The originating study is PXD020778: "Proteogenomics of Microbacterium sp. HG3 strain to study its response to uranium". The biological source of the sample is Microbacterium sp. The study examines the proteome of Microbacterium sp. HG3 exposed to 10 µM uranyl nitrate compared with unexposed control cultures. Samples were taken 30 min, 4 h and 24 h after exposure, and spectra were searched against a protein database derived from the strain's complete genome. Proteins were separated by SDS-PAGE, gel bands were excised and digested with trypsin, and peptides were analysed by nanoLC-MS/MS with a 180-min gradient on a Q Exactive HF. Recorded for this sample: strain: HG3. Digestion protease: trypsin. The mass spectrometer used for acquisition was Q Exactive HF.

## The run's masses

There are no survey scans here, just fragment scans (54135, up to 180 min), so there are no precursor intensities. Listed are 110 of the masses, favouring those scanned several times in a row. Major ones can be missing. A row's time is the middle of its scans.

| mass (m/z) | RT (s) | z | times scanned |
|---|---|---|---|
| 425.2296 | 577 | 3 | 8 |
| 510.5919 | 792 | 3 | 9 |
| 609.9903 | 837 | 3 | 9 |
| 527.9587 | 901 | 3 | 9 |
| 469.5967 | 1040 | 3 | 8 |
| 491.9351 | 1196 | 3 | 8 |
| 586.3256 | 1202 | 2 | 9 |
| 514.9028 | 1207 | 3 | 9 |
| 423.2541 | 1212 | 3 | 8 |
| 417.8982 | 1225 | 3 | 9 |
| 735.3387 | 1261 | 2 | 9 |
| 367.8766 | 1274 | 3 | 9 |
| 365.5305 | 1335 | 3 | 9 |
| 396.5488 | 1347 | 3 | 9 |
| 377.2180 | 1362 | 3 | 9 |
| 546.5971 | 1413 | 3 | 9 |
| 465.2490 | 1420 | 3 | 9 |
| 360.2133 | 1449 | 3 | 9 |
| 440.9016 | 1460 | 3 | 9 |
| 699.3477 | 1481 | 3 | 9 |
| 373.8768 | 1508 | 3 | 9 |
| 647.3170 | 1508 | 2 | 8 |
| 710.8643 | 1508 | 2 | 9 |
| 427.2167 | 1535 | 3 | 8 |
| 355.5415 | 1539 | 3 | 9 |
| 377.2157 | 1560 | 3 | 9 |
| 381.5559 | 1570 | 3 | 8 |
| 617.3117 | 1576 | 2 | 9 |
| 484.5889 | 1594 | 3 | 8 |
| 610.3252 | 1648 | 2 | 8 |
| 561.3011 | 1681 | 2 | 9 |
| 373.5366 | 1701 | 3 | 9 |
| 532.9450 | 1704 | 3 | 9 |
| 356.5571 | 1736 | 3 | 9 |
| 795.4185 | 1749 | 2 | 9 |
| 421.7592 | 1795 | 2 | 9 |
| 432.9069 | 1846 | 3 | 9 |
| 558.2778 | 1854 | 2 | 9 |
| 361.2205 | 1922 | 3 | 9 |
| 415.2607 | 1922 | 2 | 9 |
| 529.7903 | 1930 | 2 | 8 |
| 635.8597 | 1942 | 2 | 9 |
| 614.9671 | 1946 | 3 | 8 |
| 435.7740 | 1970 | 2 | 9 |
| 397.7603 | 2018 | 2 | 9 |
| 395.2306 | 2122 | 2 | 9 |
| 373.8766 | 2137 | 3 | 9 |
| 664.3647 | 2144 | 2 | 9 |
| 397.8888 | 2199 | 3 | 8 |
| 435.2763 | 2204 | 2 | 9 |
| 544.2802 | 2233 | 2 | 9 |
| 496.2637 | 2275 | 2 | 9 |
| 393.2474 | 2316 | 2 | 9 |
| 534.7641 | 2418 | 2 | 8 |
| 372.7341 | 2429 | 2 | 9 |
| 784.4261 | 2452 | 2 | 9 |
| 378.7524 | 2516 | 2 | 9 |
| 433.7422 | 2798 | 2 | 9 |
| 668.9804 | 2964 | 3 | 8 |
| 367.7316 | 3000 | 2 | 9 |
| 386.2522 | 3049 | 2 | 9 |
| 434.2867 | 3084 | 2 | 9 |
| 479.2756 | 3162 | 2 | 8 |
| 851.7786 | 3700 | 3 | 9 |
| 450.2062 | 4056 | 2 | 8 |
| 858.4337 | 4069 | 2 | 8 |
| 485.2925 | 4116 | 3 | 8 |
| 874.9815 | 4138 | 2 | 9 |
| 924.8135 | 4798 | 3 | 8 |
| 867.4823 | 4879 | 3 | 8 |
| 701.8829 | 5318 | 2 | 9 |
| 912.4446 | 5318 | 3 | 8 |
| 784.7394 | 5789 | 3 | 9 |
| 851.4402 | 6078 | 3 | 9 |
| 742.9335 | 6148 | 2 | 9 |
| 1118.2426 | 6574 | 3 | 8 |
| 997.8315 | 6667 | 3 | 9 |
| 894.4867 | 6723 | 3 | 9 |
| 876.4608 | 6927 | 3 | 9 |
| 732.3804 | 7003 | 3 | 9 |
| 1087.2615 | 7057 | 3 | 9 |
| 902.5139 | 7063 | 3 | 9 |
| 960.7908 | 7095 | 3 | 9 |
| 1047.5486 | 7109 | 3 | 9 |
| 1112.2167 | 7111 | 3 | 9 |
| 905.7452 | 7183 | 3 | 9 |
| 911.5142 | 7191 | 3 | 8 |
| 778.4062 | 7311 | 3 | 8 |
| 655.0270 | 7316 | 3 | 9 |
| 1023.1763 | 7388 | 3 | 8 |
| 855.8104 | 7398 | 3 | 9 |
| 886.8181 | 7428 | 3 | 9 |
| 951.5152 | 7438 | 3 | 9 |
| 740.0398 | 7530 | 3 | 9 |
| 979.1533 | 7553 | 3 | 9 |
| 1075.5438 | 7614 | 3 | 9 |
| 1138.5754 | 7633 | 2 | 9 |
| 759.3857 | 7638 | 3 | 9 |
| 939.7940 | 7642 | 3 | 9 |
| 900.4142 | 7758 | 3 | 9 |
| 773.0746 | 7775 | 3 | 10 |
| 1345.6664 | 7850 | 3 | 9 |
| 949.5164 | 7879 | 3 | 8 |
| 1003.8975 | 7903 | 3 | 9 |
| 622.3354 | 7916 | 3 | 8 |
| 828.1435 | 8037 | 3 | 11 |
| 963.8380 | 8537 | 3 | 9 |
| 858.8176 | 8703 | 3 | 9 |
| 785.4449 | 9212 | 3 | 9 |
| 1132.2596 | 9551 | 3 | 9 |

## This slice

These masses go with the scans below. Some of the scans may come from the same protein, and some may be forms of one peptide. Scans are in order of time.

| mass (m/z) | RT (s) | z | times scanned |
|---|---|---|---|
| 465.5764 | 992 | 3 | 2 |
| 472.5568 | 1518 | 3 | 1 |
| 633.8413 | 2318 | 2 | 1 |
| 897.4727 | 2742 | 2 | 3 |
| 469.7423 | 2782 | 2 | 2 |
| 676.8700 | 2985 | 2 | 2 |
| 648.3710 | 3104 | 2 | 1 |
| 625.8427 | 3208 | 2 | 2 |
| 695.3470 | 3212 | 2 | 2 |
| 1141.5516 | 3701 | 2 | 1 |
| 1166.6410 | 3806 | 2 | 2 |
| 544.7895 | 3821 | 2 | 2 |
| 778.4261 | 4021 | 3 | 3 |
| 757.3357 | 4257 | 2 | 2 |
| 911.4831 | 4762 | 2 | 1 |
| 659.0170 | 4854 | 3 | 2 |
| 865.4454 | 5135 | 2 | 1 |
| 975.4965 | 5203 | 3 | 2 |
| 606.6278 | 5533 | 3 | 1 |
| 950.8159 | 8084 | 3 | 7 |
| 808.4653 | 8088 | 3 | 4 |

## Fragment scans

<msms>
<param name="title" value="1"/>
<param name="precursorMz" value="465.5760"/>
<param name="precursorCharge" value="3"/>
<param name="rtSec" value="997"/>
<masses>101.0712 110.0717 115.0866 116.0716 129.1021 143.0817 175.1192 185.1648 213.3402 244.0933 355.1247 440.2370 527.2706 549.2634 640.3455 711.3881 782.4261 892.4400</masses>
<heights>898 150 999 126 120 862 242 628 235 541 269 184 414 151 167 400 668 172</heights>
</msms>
Suggested sequence: AAQDQVAALSHQR
How sure: 99%
Alternatives: none close
Peak identities:
- 175.1192: y1 +R
- 440.2370: y3 +HQ
- 527.2706: y4 +S
- 640.3455: y5 +L
- 711.3881: y6 +A
- 782.4261: y7 +A
- 143.0817: b2 +AA
- 115.0866: a2
- 244.0933: int QD
- 101.0712: immonium Q
- 110.0717: immonium H

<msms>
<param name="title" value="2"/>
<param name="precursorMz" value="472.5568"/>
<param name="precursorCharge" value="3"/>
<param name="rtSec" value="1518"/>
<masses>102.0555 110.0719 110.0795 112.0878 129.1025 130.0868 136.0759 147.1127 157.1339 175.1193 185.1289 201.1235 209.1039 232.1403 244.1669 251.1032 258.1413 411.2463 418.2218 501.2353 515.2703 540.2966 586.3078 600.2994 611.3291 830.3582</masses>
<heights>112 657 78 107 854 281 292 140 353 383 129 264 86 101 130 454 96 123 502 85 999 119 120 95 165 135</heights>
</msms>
Suggested sequence: AKGEDVDDAPWGR
How sure: 98%
Alternatives: none close
Peak identities:
- 175.1193: y1 +R
- 232.1403: y2 +G
- 418.2218: y3 +W
- 515.2703: y4 +P
- 258.1413: y4++
- 586.3078: y5 +A
- 501.2353: b5
- 600.2994: b6 +V
- 830.3582: b8 +DD
- 102.0555: immonium E
- 112.0878: immonium R-NH3

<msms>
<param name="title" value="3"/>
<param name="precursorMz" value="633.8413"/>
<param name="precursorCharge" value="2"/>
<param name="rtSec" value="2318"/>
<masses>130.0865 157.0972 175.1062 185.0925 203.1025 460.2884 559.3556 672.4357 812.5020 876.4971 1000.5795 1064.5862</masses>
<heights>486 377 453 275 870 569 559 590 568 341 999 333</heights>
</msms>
Suggested sequence: TTSTGM(+15.99)IVTALR
How sure: 90%
Alternatives: none close
Peak identities:
- 460.2884: y4
- 559.3556: y5 +V
- 672.4357: y6 +I
- 876.4971: y8 +GM(+15.99)
- 1064.5862: y10 +ST
- 203.1025: b2 +TT
- 812.5020: y8-CH4SO
- 1000.5795: y10-CH4SO
- 185.0925: b2-H2O
- 175.1062: a2

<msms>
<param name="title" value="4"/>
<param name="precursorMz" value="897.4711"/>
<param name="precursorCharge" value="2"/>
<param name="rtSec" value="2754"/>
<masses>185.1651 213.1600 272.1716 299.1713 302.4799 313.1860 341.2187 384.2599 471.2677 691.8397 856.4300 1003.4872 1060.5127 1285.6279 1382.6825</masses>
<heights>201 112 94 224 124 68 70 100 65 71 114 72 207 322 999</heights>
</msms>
Suggested sequence: VIAGAPPQGFGGAAEGAAPR
How sure: 90%
Alternatives: none close
Peak identities:
- 272.1716: y2 +PR
- 471.2677: y5 +GAA
- 856.4300: y10
- 1003.4872: y11 +F
- 1060.5127: y12 +G
- 1285.6279: y14 +PQ
- 1382.6825: y15 +P
- 691.8397: y15++
- 213.1600: b2 +VI
- 341.2187: b4 +AG
- 185.1651: a2
- 313.1860: int IAGA

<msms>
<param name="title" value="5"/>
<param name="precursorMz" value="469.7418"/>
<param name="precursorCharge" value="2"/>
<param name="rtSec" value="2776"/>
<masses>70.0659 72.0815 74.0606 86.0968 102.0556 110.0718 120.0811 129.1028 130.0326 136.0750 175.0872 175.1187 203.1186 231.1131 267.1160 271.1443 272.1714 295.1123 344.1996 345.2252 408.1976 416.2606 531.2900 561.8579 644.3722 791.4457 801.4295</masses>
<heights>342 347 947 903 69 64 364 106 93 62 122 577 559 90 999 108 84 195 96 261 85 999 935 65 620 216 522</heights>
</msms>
Suggested sequence: M(+15.99)FLDAGIR
How sure: 99%
Alternatives: none close
Peak identities:
- 175.1187: y1 +R
- 345.2252: y3 +GI
- 416.2606: y4 +A
- 531.2900: y5 +D
- 644.3722: y6 +L
- 791.4457: y7 +F
- 295.1123: b2 +M(+15.99)F
- 408.1976: b3 +L
- 231.1131: b2-CH4SO
- 344.1996: b3-CH4SO
- 267.1160: a2
- 86.0968: immonium L/I
- 120.0811: immonium F

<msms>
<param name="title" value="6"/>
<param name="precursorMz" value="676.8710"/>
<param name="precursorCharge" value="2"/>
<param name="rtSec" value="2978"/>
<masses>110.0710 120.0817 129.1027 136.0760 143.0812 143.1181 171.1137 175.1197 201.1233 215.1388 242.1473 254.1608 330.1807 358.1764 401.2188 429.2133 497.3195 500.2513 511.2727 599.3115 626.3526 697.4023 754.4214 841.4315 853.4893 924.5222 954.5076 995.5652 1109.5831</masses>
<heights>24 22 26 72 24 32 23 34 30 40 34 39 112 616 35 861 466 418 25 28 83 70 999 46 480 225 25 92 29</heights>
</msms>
Suggested sequence: (-17.03)-QFVAAVGAEPRPK
How sure: 99%
Alternatives: none close
Peak identities:
- 497.3195: y4
- 697.4023: y6 +AE
- 754.4214: y7 +G
- 853.4893: y8 +V
- 924.5222: y9 +A
- 995.5652: y10 +A
- 358.1764: b3 +(-17.03)-QFV
- 429.2133: b4 +A
- 500.2513: b5 +A
- 1109.5831: b11
- 129.1027: y1-H2O
- 330.1807: a3
- 401.2188: a4
- 143.0812: int AA
- 143.1181: int VA-CO
- 171.1137: int VA
- 254.1608: int PR
- 120.0817: immonium F

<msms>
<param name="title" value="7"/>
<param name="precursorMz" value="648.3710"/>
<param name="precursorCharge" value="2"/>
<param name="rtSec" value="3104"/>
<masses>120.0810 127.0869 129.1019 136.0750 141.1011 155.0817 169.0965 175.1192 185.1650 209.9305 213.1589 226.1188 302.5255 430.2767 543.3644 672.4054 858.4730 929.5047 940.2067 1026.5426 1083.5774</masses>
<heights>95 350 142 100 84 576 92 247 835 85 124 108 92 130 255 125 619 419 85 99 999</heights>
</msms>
Suggested sequence: LVGPAGEQ(+0.98)IGVVR
How sure: 99%
Alternatives: none close
Peak identities:
- 175.1192: y1 +R
- 430.2767: y4 +GVV
- 543.3644: y5 +I
- 672.4054: y6 +Q(+0.98)
- 858.4730: y8 +GE
- 929.5047: y9 +A
- 1026.5426: y10 +P
- 1083.5774: y11 +G
- 213.1589: b2 +LV
- 185.1650: a2
- 127.0869: int GP-CO
- 141.1011: int PA-CO
- 155.0817: int GP
- 169.0965: int PA
- 226.1188: int GPA

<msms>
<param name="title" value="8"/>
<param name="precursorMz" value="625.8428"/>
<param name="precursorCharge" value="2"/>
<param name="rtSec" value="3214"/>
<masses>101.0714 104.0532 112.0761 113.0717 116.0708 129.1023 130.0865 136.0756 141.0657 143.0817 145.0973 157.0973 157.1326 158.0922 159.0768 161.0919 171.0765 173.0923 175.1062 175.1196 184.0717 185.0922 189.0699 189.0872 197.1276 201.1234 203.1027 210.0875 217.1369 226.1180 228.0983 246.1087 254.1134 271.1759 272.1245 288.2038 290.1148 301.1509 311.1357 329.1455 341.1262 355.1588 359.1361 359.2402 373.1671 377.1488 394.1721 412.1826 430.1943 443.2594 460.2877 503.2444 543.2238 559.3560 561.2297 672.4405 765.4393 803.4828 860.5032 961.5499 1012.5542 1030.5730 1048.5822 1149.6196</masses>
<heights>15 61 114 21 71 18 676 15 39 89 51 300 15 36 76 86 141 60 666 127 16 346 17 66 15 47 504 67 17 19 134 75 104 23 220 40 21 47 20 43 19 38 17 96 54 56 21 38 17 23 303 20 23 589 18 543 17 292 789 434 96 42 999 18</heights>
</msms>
Relative to scan 3, this peptide measures about 16.00 Da lighter. Shared peaks include that scan's b2, y4, y5 and y6. Shifted by that mass: that scan's y8 to 860.5032, y10 to 1048.5822.
Suggested sequence: TTSTGMIVTALR
How sure: 99%
Alternatives: none close
Peak identities:
- 175.1196: y1 +R
- 288.2038: y2 +L
- 359.2402: y3 +A
- 460.2877: y4 +T
- 559.3560: y5 +V
- 672.4405: y6 +I
- 803.4828: y7 +M
- 860.5032: y8 +G
- 961.5499: y9 +T
- 1048.5822: y10 +S
- 1149.6196: y11 +T
- 203.1027: b2 +TT
- 158.0922: y1-NH3
- 271.1759: y2-NH3
- 443.2594: y4-NH3
- 1030.5730: y10-H2O
- 185.0922: b2-H2O
- 272.1245: b3-H2O
- 430.1943: b5-H2O
- 561.2297: b6-H2O
- 175.1062: a2
- 141.0657: int TG-H2O
- 145.0973: int TA-CO
- 159.0768: int TG
- 161.0919: int TS-CO
- 171.0765: int TS-H2O
- 173.0923: int TA
- 189.0699: int GM
- 189.0872: int TS
- 201.1234: int VT
- 228.0983: int STG-H2O
- 246.1087: int STG
- 290.1148: int TGM
- 377.1488: int STGM
- 104.0532: immonium M

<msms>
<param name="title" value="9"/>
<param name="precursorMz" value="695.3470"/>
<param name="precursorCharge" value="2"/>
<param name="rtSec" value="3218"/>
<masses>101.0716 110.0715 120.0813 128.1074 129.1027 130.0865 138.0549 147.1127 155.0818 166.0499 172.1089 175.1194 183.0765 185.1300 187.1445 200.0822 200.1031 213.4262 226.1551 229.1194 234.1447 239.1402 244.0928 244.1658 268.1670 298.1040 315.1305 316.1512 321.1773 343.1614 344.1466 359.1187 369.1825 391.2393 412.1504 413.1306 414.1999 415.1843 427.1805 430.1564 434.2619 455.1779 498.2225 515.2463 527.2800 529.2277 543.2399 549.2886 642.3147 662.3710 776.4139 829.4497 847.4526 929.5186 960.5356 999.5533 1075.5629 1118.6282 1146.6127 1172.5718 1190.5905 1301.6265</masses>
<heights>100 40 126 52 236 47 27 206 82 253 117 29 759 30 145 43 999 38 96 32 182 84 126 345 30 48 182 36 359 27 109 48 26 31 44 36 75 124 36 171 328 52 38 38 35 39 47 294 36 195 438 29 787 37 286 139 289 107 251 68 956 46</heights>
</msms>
Suggested sequence: AQDDLANLDLSSK
How sure: 99%
Alternatives: none close
Peak identities:
- 147.1127: y1 +K
- 234.1447: y2 +S
- 321.1773: y3 +S
- 434.2619: y4 +L
- 549.2886: y5 +D
- 662.3710: y6 +L
- 776.4139: y7 +N
- 847.4526: y8 +A
- 960.5356: y9 +L
- 1075.5629: y10 +D
- 1190.5905: y11 +D
- 200.1031: b2 +AQ
- 315.1305: b3 +D
- 430.1564: b4 +D
- 543.2399: b5 +L
- 129.1027: y1-H2O
- 130.0865: y1-NH3
- 1172.5718: y11-H2O
- 1301.6265: y12-NH3
- 183.0765: b2-NH3
- 298.1040: b3-NH3
- 412.1504: b4-H2O
- 413.1306: b4-NH3
- 172.1089: a2
- 515.2463: a5
- 185.1300: int LA
- 229.1194: int DL
- 244.0928: int QD
- 316.1512: int DLS
- 343.1614: int NLD
- 344.1466: int DDL
- 359.1187: int QDD
- 414.1999: int DLAN
- 415.1843: int DDLA
- 101.0716: immonium Q

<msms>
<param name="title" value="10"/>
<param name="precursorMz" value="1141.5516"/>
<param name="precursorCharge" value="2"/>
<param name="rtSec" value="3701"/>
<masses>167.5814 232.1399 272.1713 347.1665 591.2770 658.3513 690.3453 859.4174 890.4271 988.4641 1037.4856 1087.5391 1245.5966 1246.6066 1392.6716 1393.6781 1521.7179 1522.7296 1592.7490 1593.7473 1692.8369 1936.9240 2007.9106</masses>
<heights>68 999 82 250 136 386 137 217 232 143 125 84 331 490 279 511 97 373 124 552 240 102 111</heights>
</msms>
Suggested sequence: KFAEDVAEFGTVESNPTIDGR
How sure: 99%
Alternatives: none close
Peak identities:
- 232.1399: y2 +GR
- 347.1665: y3 +D
- 658.3513: y6 +PTI
- 859.4174: y8 +SN
- 988.4641: y9 +E
- 1087.5391: y10 +V
- 1245.5966: y12 +GT
- 1392.6716: y13 +F
- 1521.7179: y14 +E
- 1592.7490: y15 +A
- 591.2770: b5
- 690.3453: b6 +V
- 890.4271: b8 +AE
- 1037.4856: b9 +F
- 1246.6066: y12 13C

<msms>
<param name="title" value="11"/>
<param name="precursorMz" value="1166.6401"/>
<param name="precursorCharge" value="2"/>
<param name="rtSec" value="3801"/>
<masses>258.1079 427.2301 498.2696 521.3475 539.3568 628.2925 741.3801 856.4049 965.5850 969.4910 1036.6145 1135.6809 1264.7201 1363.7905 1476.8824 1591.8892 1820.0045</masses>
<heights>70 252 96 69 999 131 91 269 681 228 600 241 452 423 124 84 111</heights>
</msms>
Suggested sequence: LAQEADLDLVEVAPNSKPPVVK
How sure: 90%
Alternatives: none close
Peak identities:
- 539.3568: y5
- 965.5850: y9
- 1036.6145: y10 +A
- 1135.6809: y11 +V
- 1264.7201: y12 +E
- 1363.7905: y13 +V
- 1476.8824: y14 +L
- 1591.8892: y15 +D
- 1820.0045: y17 +DL
- 628.2925: b6
- 741.3801: b7 +L
- 856.4049: b8 +D
- 969.4910: b9 +L
- 258.1079: int QE
- 427.2301: int PNSK

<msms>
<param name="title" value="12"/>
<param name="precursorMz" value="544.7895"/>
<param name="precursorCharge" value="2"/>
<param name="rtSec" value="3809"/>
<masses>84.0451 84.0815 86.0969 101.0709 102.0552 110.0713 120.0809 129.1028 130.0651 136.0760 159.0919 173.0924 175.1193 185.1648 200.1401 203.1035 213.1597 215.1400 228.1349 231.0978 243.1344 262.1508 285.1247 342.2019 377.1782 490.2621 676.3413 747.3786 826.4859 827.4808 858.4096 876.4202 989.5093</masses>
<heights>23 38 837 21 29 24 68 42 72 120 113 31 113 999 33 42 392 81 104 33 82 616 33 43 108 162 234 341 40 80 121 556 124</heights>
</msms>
Suggested sequence: VLEAWLDSR
How sure: 99%
Alternatives: none close
Peak identities:
- 175.1193: y1 +R
- 262.1508: y2 +S
- 377.1782: y3 +D
- 490.2621: y4 +L
- 676.3413: y5 +W
- 747.3786: y6 +A
- 876.4202: y7 +E
- 989.5093: y8 +L
- 213.1597: b2 +VL
- 342.2019: b3 +E
- 858.4096: y7-H2O
- 185.1648: a2
- 215.1400: int LE-CO
- 243.1344: int LE
- 84.0451: immonium E-H2O
- 86.0969: immonium L/I
- 102.0552: immonium E
- 159.0919: immonium W

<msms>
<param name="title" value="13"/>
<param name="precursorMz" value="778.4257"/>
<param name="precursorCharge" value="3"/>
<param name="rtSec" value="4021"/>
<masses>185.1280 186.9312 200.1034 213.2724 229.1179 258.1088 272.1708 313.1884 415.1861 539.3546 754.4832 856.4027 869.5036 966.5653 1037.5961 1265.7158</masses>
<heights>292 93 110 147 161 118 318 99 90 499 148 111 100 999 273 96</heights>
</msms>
Against scan 11, the neutral mass is about 0.99 Da heavier. Shared peaks include that scan's b8 and y5. Moved by the same mass: scan 11's y9 to 966.5653, y10 to 1037.5961, y12 to 1265.7158.
Suggested sequence: LAQEADLDLVEVAPN(+0.98)SKPPVVK
How sure: 90%
Alternatives: none close
Peak identities:
- 539.3546: y5
- 754.4832: y7 +SK
- 869.5036: y8 +N(+0.98)
- 966.5653: y9 +P
- 1037.5961: y10 +A
- 1265.7158: y12 +EV
- 185.1280: b2 +LA
- 313.1884: b3 +Q
- 856.4027: b8
- 200.1034: int AQ
- 229.1179: int DL
- 258.1088: int QE

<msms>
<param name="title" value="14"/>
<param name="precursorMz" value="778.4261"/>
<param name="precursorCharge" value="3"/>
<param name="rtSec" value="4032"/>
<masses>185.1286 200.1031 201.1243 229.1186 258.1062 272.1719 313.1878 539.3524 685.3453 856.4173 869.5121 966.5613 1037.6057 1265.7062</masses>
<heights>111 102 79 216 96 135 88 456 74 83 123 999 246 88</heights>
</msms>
Same precursor as scan 13 and at about the same time. Recurring here: that scan's b2, b3, b8, y5, y8, y9, y10 and y12.
Suggested sequence: LAQEADLDLVEVAPN(+0.98)SKPPVVK
How sure: 85%
Alternatives: none close
Peak identities:
- 539.3524: y5
- 869.5121: y8 +N(+0.98)SK
- 966.5613: y9 +P
- 1037.6057: y10 +A
- 1265.7062: y12 +EV
- 185.1286: b2 +LA
- 313.1878: b3 +Q
- 856.4173: b8
- 200.1031: int AQ
- 201.1243: int DL-CO
- 229.1186: int DL

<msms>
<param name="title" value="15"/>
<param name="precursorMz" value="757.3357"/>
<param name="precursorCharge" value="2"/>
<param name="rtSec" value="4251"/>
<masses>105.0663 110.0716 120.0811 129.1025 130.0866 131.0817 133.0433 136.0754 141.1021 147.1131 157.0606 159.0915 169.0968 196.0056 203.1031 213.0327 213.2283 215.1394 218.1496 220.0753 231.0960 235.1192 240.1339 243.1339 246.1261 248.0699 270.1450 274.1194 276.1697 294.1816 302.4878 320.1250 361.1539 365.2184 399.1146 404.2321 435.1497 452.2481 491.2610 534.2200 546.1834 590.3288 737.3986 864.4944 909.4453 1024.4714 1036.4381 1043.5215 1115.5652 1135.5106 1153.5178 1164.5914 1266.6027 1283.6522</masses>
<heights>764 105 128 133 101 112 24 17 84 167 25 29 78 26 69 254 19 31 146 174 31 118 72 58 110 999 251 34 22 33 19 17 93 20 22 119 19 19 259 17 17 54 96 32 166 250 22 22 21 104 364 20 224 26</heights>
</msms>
Suggested sequence: SC(+57.02)IEDGDFVSWAK
How sure: 99%
Alternatives: none close
Peak identities:
- 147.1131: y1 +K
- 218.1496: y2 +A
- 404.2321: y3 +W
- 491.2610: y4 +S
- 590.3288: y5 +V
- 737.3986: y6 +F
- 909.4453: y8 +GD
- 1024.4714: y9 +D
- 1153.5178: y10 +E
- 1266.6027: y11 +I
- 248.0699: b2 +SC(+57.02)
- 361.1539: b3 +I
- 129.1025: y1-H2O
- 130.0866: y1-NH3
- 1135.5106: y10-H2O
- 220.0753: a2
- 215.1394: int IE-CO
- 243.1339: int IE
- 246.1261: int C(+57.02)I-CO
- 274.1194: int C(+57.02)I
- 320.1250: int GDF
- 435.1497: int DGDF
- 120.0811: immonium F
- 133.0433: immonium C(cam)
- 159.0915: immonium W

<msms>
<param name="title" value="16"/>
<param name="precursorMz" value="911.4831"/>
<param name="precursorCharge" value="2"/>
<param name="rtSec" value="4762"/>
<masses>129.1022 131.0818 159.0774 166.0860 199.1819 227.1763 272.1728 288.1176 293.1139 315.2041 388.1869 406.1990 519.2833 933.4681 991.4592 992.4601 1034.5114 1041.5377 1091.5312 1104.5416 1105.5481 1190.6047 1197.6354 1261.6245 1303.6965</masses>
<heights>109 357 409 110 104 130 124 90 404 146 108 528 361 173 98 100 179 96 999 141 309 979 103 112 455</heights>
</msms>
Suggested sequence: EYLLIVGTSSSESALPR
How sure: 99%
Alternatives: none close
Peak identities:
- 272.1728: y2 +PR
- 933.4681: y9
- 1034.5114: y10 +T
- 1091.5312: y11 +G
- 1190.6047: y12 +V
- 1303.6965: y13 +I
- 293.1139: b2 +EY
- 406.1990: b3 +L
- 519.2833: b4 +L
- 388.1869: b3-H2O
- 1261.6245: b12-H2O
- 199.1819: int LL-CO
- 227.1763: int LL
Looks chimeric with: SAESDAGVLWM(+15.99)LDDPAK, 2+, precursor 910.92. Ions: b2 159.0774, b3 288.1176, y3 315.2041, y8 991.4592, y9 1104.5416

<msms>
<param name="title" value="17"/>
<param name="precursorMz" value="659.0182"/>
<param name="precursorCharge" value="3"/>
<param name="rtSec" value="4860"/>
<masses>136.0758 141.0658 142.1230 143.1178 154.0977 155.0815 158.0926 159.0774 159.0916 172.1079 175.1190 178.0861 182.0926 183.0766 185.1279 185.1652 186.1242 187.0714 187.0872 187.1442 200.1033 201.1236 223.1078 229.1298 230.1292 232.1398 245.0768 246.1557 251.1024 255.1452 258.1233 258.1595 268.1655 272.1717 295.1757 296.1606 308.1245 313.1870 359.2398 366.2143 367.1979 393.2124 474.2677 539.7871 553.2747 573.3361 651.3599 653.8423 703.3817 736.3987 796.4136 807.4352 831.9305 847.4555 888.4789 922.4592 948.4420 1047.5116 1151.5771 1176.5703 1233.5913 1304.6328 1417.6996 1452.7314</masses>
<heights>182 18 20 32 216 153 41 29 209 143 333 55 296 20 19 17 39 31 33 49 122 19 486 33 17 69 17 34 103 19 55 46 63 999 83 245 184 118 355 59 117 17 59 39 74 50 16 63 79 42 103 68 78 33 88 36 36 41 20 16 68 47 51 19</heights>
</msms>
Suggested sequence: QALAWVIDRDAYVDIAR
How sure: 99%
Alternatives: none close
Peak identities:
- 175.1190: y1 +R
- 246.1557: y2 +A
- 359.2398: y3 +I
- 474.2677: y4 +D
- 573.3361: y5 +V
- 736.3987: y6 +Y
- 807.4352: y7 +A
- 922.4592: y8 +D
- 539.7871: y9++ +R
- 653.8423: y11++ +ID
- 703.3817: y12++ +V
- 796.4136: y13++ +W
- 831.9305: y14++ +A
- 888.4789: y15++ +L
- 200.1033: b2 +QA
- 313.1870: b3 +L
- 158.0926: y1-NH3
- 229.1298: y2-NH3
- 1176.5703: y10-NH3
- 182.0926: b2-H2O
- 183.0766: b2-NH3
- 295.1757: b3-H2O
- 296.1606: b3-NH3
- 366.2143: b4-H2O
- 367.1979: b4-NH3
- 553.2747: b5-NH3
- 651.3599: b6-H2O
- 1151.5771: b10-NH3
- 172.1079: a2
- 159.0774: int DA-CO
- 185.1279: int AL
- 187.0714: int DA
- 230.1292: int AW-CO
- 258.1233: int AW
- 136.0758: immonium Y
- 159.0916: immonium W

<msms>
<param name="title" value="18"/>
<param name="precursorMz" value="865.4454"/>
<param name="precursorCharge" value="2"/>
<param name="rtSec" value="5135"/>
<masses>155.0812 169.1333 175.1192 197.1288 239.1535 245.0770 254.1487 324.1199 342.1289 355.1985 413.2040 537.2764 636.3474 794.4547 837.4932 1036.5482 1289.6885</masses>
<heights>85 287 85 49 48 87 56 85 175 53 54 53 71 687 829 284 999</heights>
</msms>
Suggested sequence: EDPVPGVTGELVSGAFR
How sure: 90%
Alternatives: none close
Peak identities:
- 175.1192: y1 +R
- 537.2764: y5
- 636.3474: y6 +V
- 1036.5482: y10
- 1289.6885: y13 +PGV
- 245.0770: b2 +ED
- 342.1289: b3 +P
- 324.1199: b3-H2O
- 155.0812: int PG
- 169.1333: int PV-CO
- 197.1288: int PV
- 254.1487: int VPG
- 355.1985: int PGVT

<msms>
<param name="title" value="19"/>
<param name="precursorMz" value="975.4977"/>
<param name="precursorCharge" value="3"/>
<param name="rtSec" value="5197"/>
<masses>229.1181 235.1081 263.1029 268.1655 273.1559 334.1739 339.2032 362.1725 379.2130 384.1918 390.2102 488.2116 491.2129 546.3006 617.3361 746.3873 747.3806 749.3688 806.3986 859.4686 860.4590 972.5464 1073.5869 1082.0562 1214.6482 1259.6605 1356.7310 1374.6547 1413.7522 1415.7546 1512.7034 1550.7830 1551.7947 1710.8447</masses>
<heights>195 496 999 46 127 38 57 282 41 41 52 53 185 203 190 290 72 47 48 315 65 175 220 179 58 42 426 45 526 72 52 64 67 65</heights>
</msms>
Suggested sequence: DFVESGKPVAAIC(+57.02)HGPWTLIEAGVASGR
How sure: 99%
Alternatives: none close
Peak identities:
- 390.2102: y4
- 546.3006: y6 +GV
- 617.3361: y7 +A
- 746.3873: y8 +E
- 859.4686: y9 +I
- 972.5464: y10 +L
- 1073.5869: y11 +T
- 1259.6605: y12 +W
- 1356.7310: y13 +P
- 1413.7522: y14 +G
- 1710.8447: y16 +C(+57.02)H
- 263.1029: b2 +DF
- 362.1725: b3 +V
- 491.2129: b4 +E
- 1214.6482: b12
- 1374.6547: b13 +C(+57.02)
- 235.1081: a2
- 334.1739: a3
- 229.1181: int VE
- 268.1655: int PVA
- 273.1559: int SGK
- 339.2032: int PVAA

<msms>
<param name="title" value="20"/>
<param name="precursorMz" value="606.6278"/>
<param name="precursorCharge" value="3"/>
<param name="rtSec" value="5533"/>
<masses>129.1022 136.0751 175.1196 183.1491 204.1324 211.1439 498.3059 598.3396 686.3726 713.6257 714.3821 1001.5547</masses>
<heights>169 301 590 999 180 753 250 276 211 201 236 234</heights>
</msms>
Suggested sequence: RDLISEFDDEYFLR
How sure: 90%
Alternatives: none close
Peak identities:
- 175.1196: y1 +R
- 598.3396: y4 +YFL
- 498.3059: b4
- 714.3821: b6 +SE
- 136.0751: immonium Y

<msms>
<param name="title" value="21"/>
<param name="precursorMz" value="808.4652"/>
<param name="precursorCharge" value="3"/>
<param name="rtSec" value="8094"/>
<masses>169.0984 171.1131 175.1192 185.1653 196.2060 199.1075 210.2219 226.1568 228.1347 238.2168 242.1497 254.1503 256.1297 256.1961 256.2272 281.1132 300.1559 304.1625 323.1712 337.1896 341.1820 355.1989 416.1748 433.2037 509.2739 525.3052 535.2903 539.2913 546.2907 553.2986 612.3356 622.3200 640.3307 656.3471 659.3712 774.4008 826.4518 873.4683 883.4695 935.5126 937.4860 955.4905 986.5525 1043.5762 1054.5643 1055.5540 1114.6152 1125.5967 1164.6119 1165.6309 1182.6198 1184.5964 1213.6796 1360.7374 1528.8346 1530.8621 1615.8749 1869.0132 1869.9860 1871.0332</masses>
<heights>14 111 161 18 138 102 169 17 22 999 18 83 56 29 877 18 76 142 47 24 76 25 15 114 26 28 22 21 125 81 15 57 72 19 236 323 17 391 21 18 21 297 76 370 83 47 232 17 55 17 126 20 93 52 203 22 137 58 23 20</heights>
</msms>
Suggested sequence: unassigned

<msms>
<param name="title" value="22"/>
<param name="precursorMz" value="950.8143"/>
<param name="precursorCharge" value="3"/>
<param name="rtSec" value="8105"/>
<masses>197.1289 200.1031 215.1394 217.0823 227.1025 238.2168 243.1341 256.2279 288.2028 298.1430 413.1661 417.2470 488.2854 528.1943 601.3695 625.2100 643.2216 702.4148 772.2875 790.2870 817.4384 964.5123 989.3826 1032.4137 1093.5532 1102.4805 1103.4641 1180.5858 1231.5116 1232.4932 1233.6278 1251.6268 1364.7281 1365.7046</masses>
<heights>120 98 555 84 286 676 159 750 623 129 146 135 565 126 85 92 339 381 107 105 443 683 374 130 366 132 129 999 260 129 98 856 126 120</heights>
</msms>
Suggested sequence: none found

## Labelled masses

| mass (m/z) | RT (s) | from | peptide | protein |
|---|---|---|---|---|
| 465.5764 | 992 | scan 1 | AAQDQVAALSHQR | - |
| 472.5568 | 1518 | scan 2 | AKGEDVDDAPWGR | - |
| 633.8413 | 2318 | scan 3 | TTSTGM(+15.99)IVTALR | murC |
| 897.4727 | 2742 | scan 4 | VIAGAPPQGFGGAAEGAAPR | - |
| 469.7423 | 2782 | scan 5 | M(+15.99)FLDAGIR | murC |
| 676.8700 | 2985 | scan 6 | (-17.03)-QFVAAVGAEPRPK | dapE |
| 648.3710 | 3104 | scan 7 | LVGPAGEQ(+0.98)IGVVR | infC |
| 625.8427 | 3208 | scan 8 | TTSTGMIVTALR | murC |
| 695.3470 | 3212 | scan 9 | AQDDLANLDLSSK | - |
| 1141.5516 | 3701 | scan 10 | KFAEDVAEFGTVESNPTIDGR | infC |
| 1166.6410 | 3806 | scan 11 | LAQEADLDLVEVAPNSKPPVVK | infC |
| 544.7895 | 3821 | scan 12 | VLEAWLDSR | - |
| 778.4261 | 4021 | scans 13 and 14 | LAQEADLDLVEVAPN(+0.98)SKPPVVK | infC |
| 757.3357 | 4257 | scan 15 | SC(+57.02)IEDGDFVSWAK | - |
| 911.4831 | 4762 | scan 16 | EYLLIVGTSSSESALPR | Cation:dicarboxylase symporter family transporter (A0AAJ5SL49) |
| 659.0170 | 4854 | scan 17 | QALAWVIDRDAYVDIAR | ABC transporter substrate-binding protein (A0ACD4B7I7) |
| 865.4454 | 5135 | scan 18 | EDPVPGVTGELVSGAFR | murC |
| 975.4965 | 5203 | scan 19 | DFVESGKPVAAIC(+57.02)HGPWTLIEAGVASGR | - |
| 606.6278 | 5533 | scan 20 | RDLISEFDDEYFLR | - |
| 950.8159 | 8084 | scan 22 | unknown | - |
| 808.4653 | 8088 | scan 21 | unknown | - |

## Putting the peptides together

- Scans 3, 5, 8 and 18: 3 peptides of UDP-N-acetylmuramate--L-alanine ligase (murC, A0AAD3X627, Microbacterium maritypicum). These scans cover residues 33-40, 126-137 and 397-413 of its 466 residues.
- Scans 7, 10, 11, 13 and 14: 3 peptides of Translation initiation factor IF-3 (infC, A0AAD3X251, Microbacterium maritypicum). These scans cover residues 17-29, 36-57 and 138-158 of its 207 residues.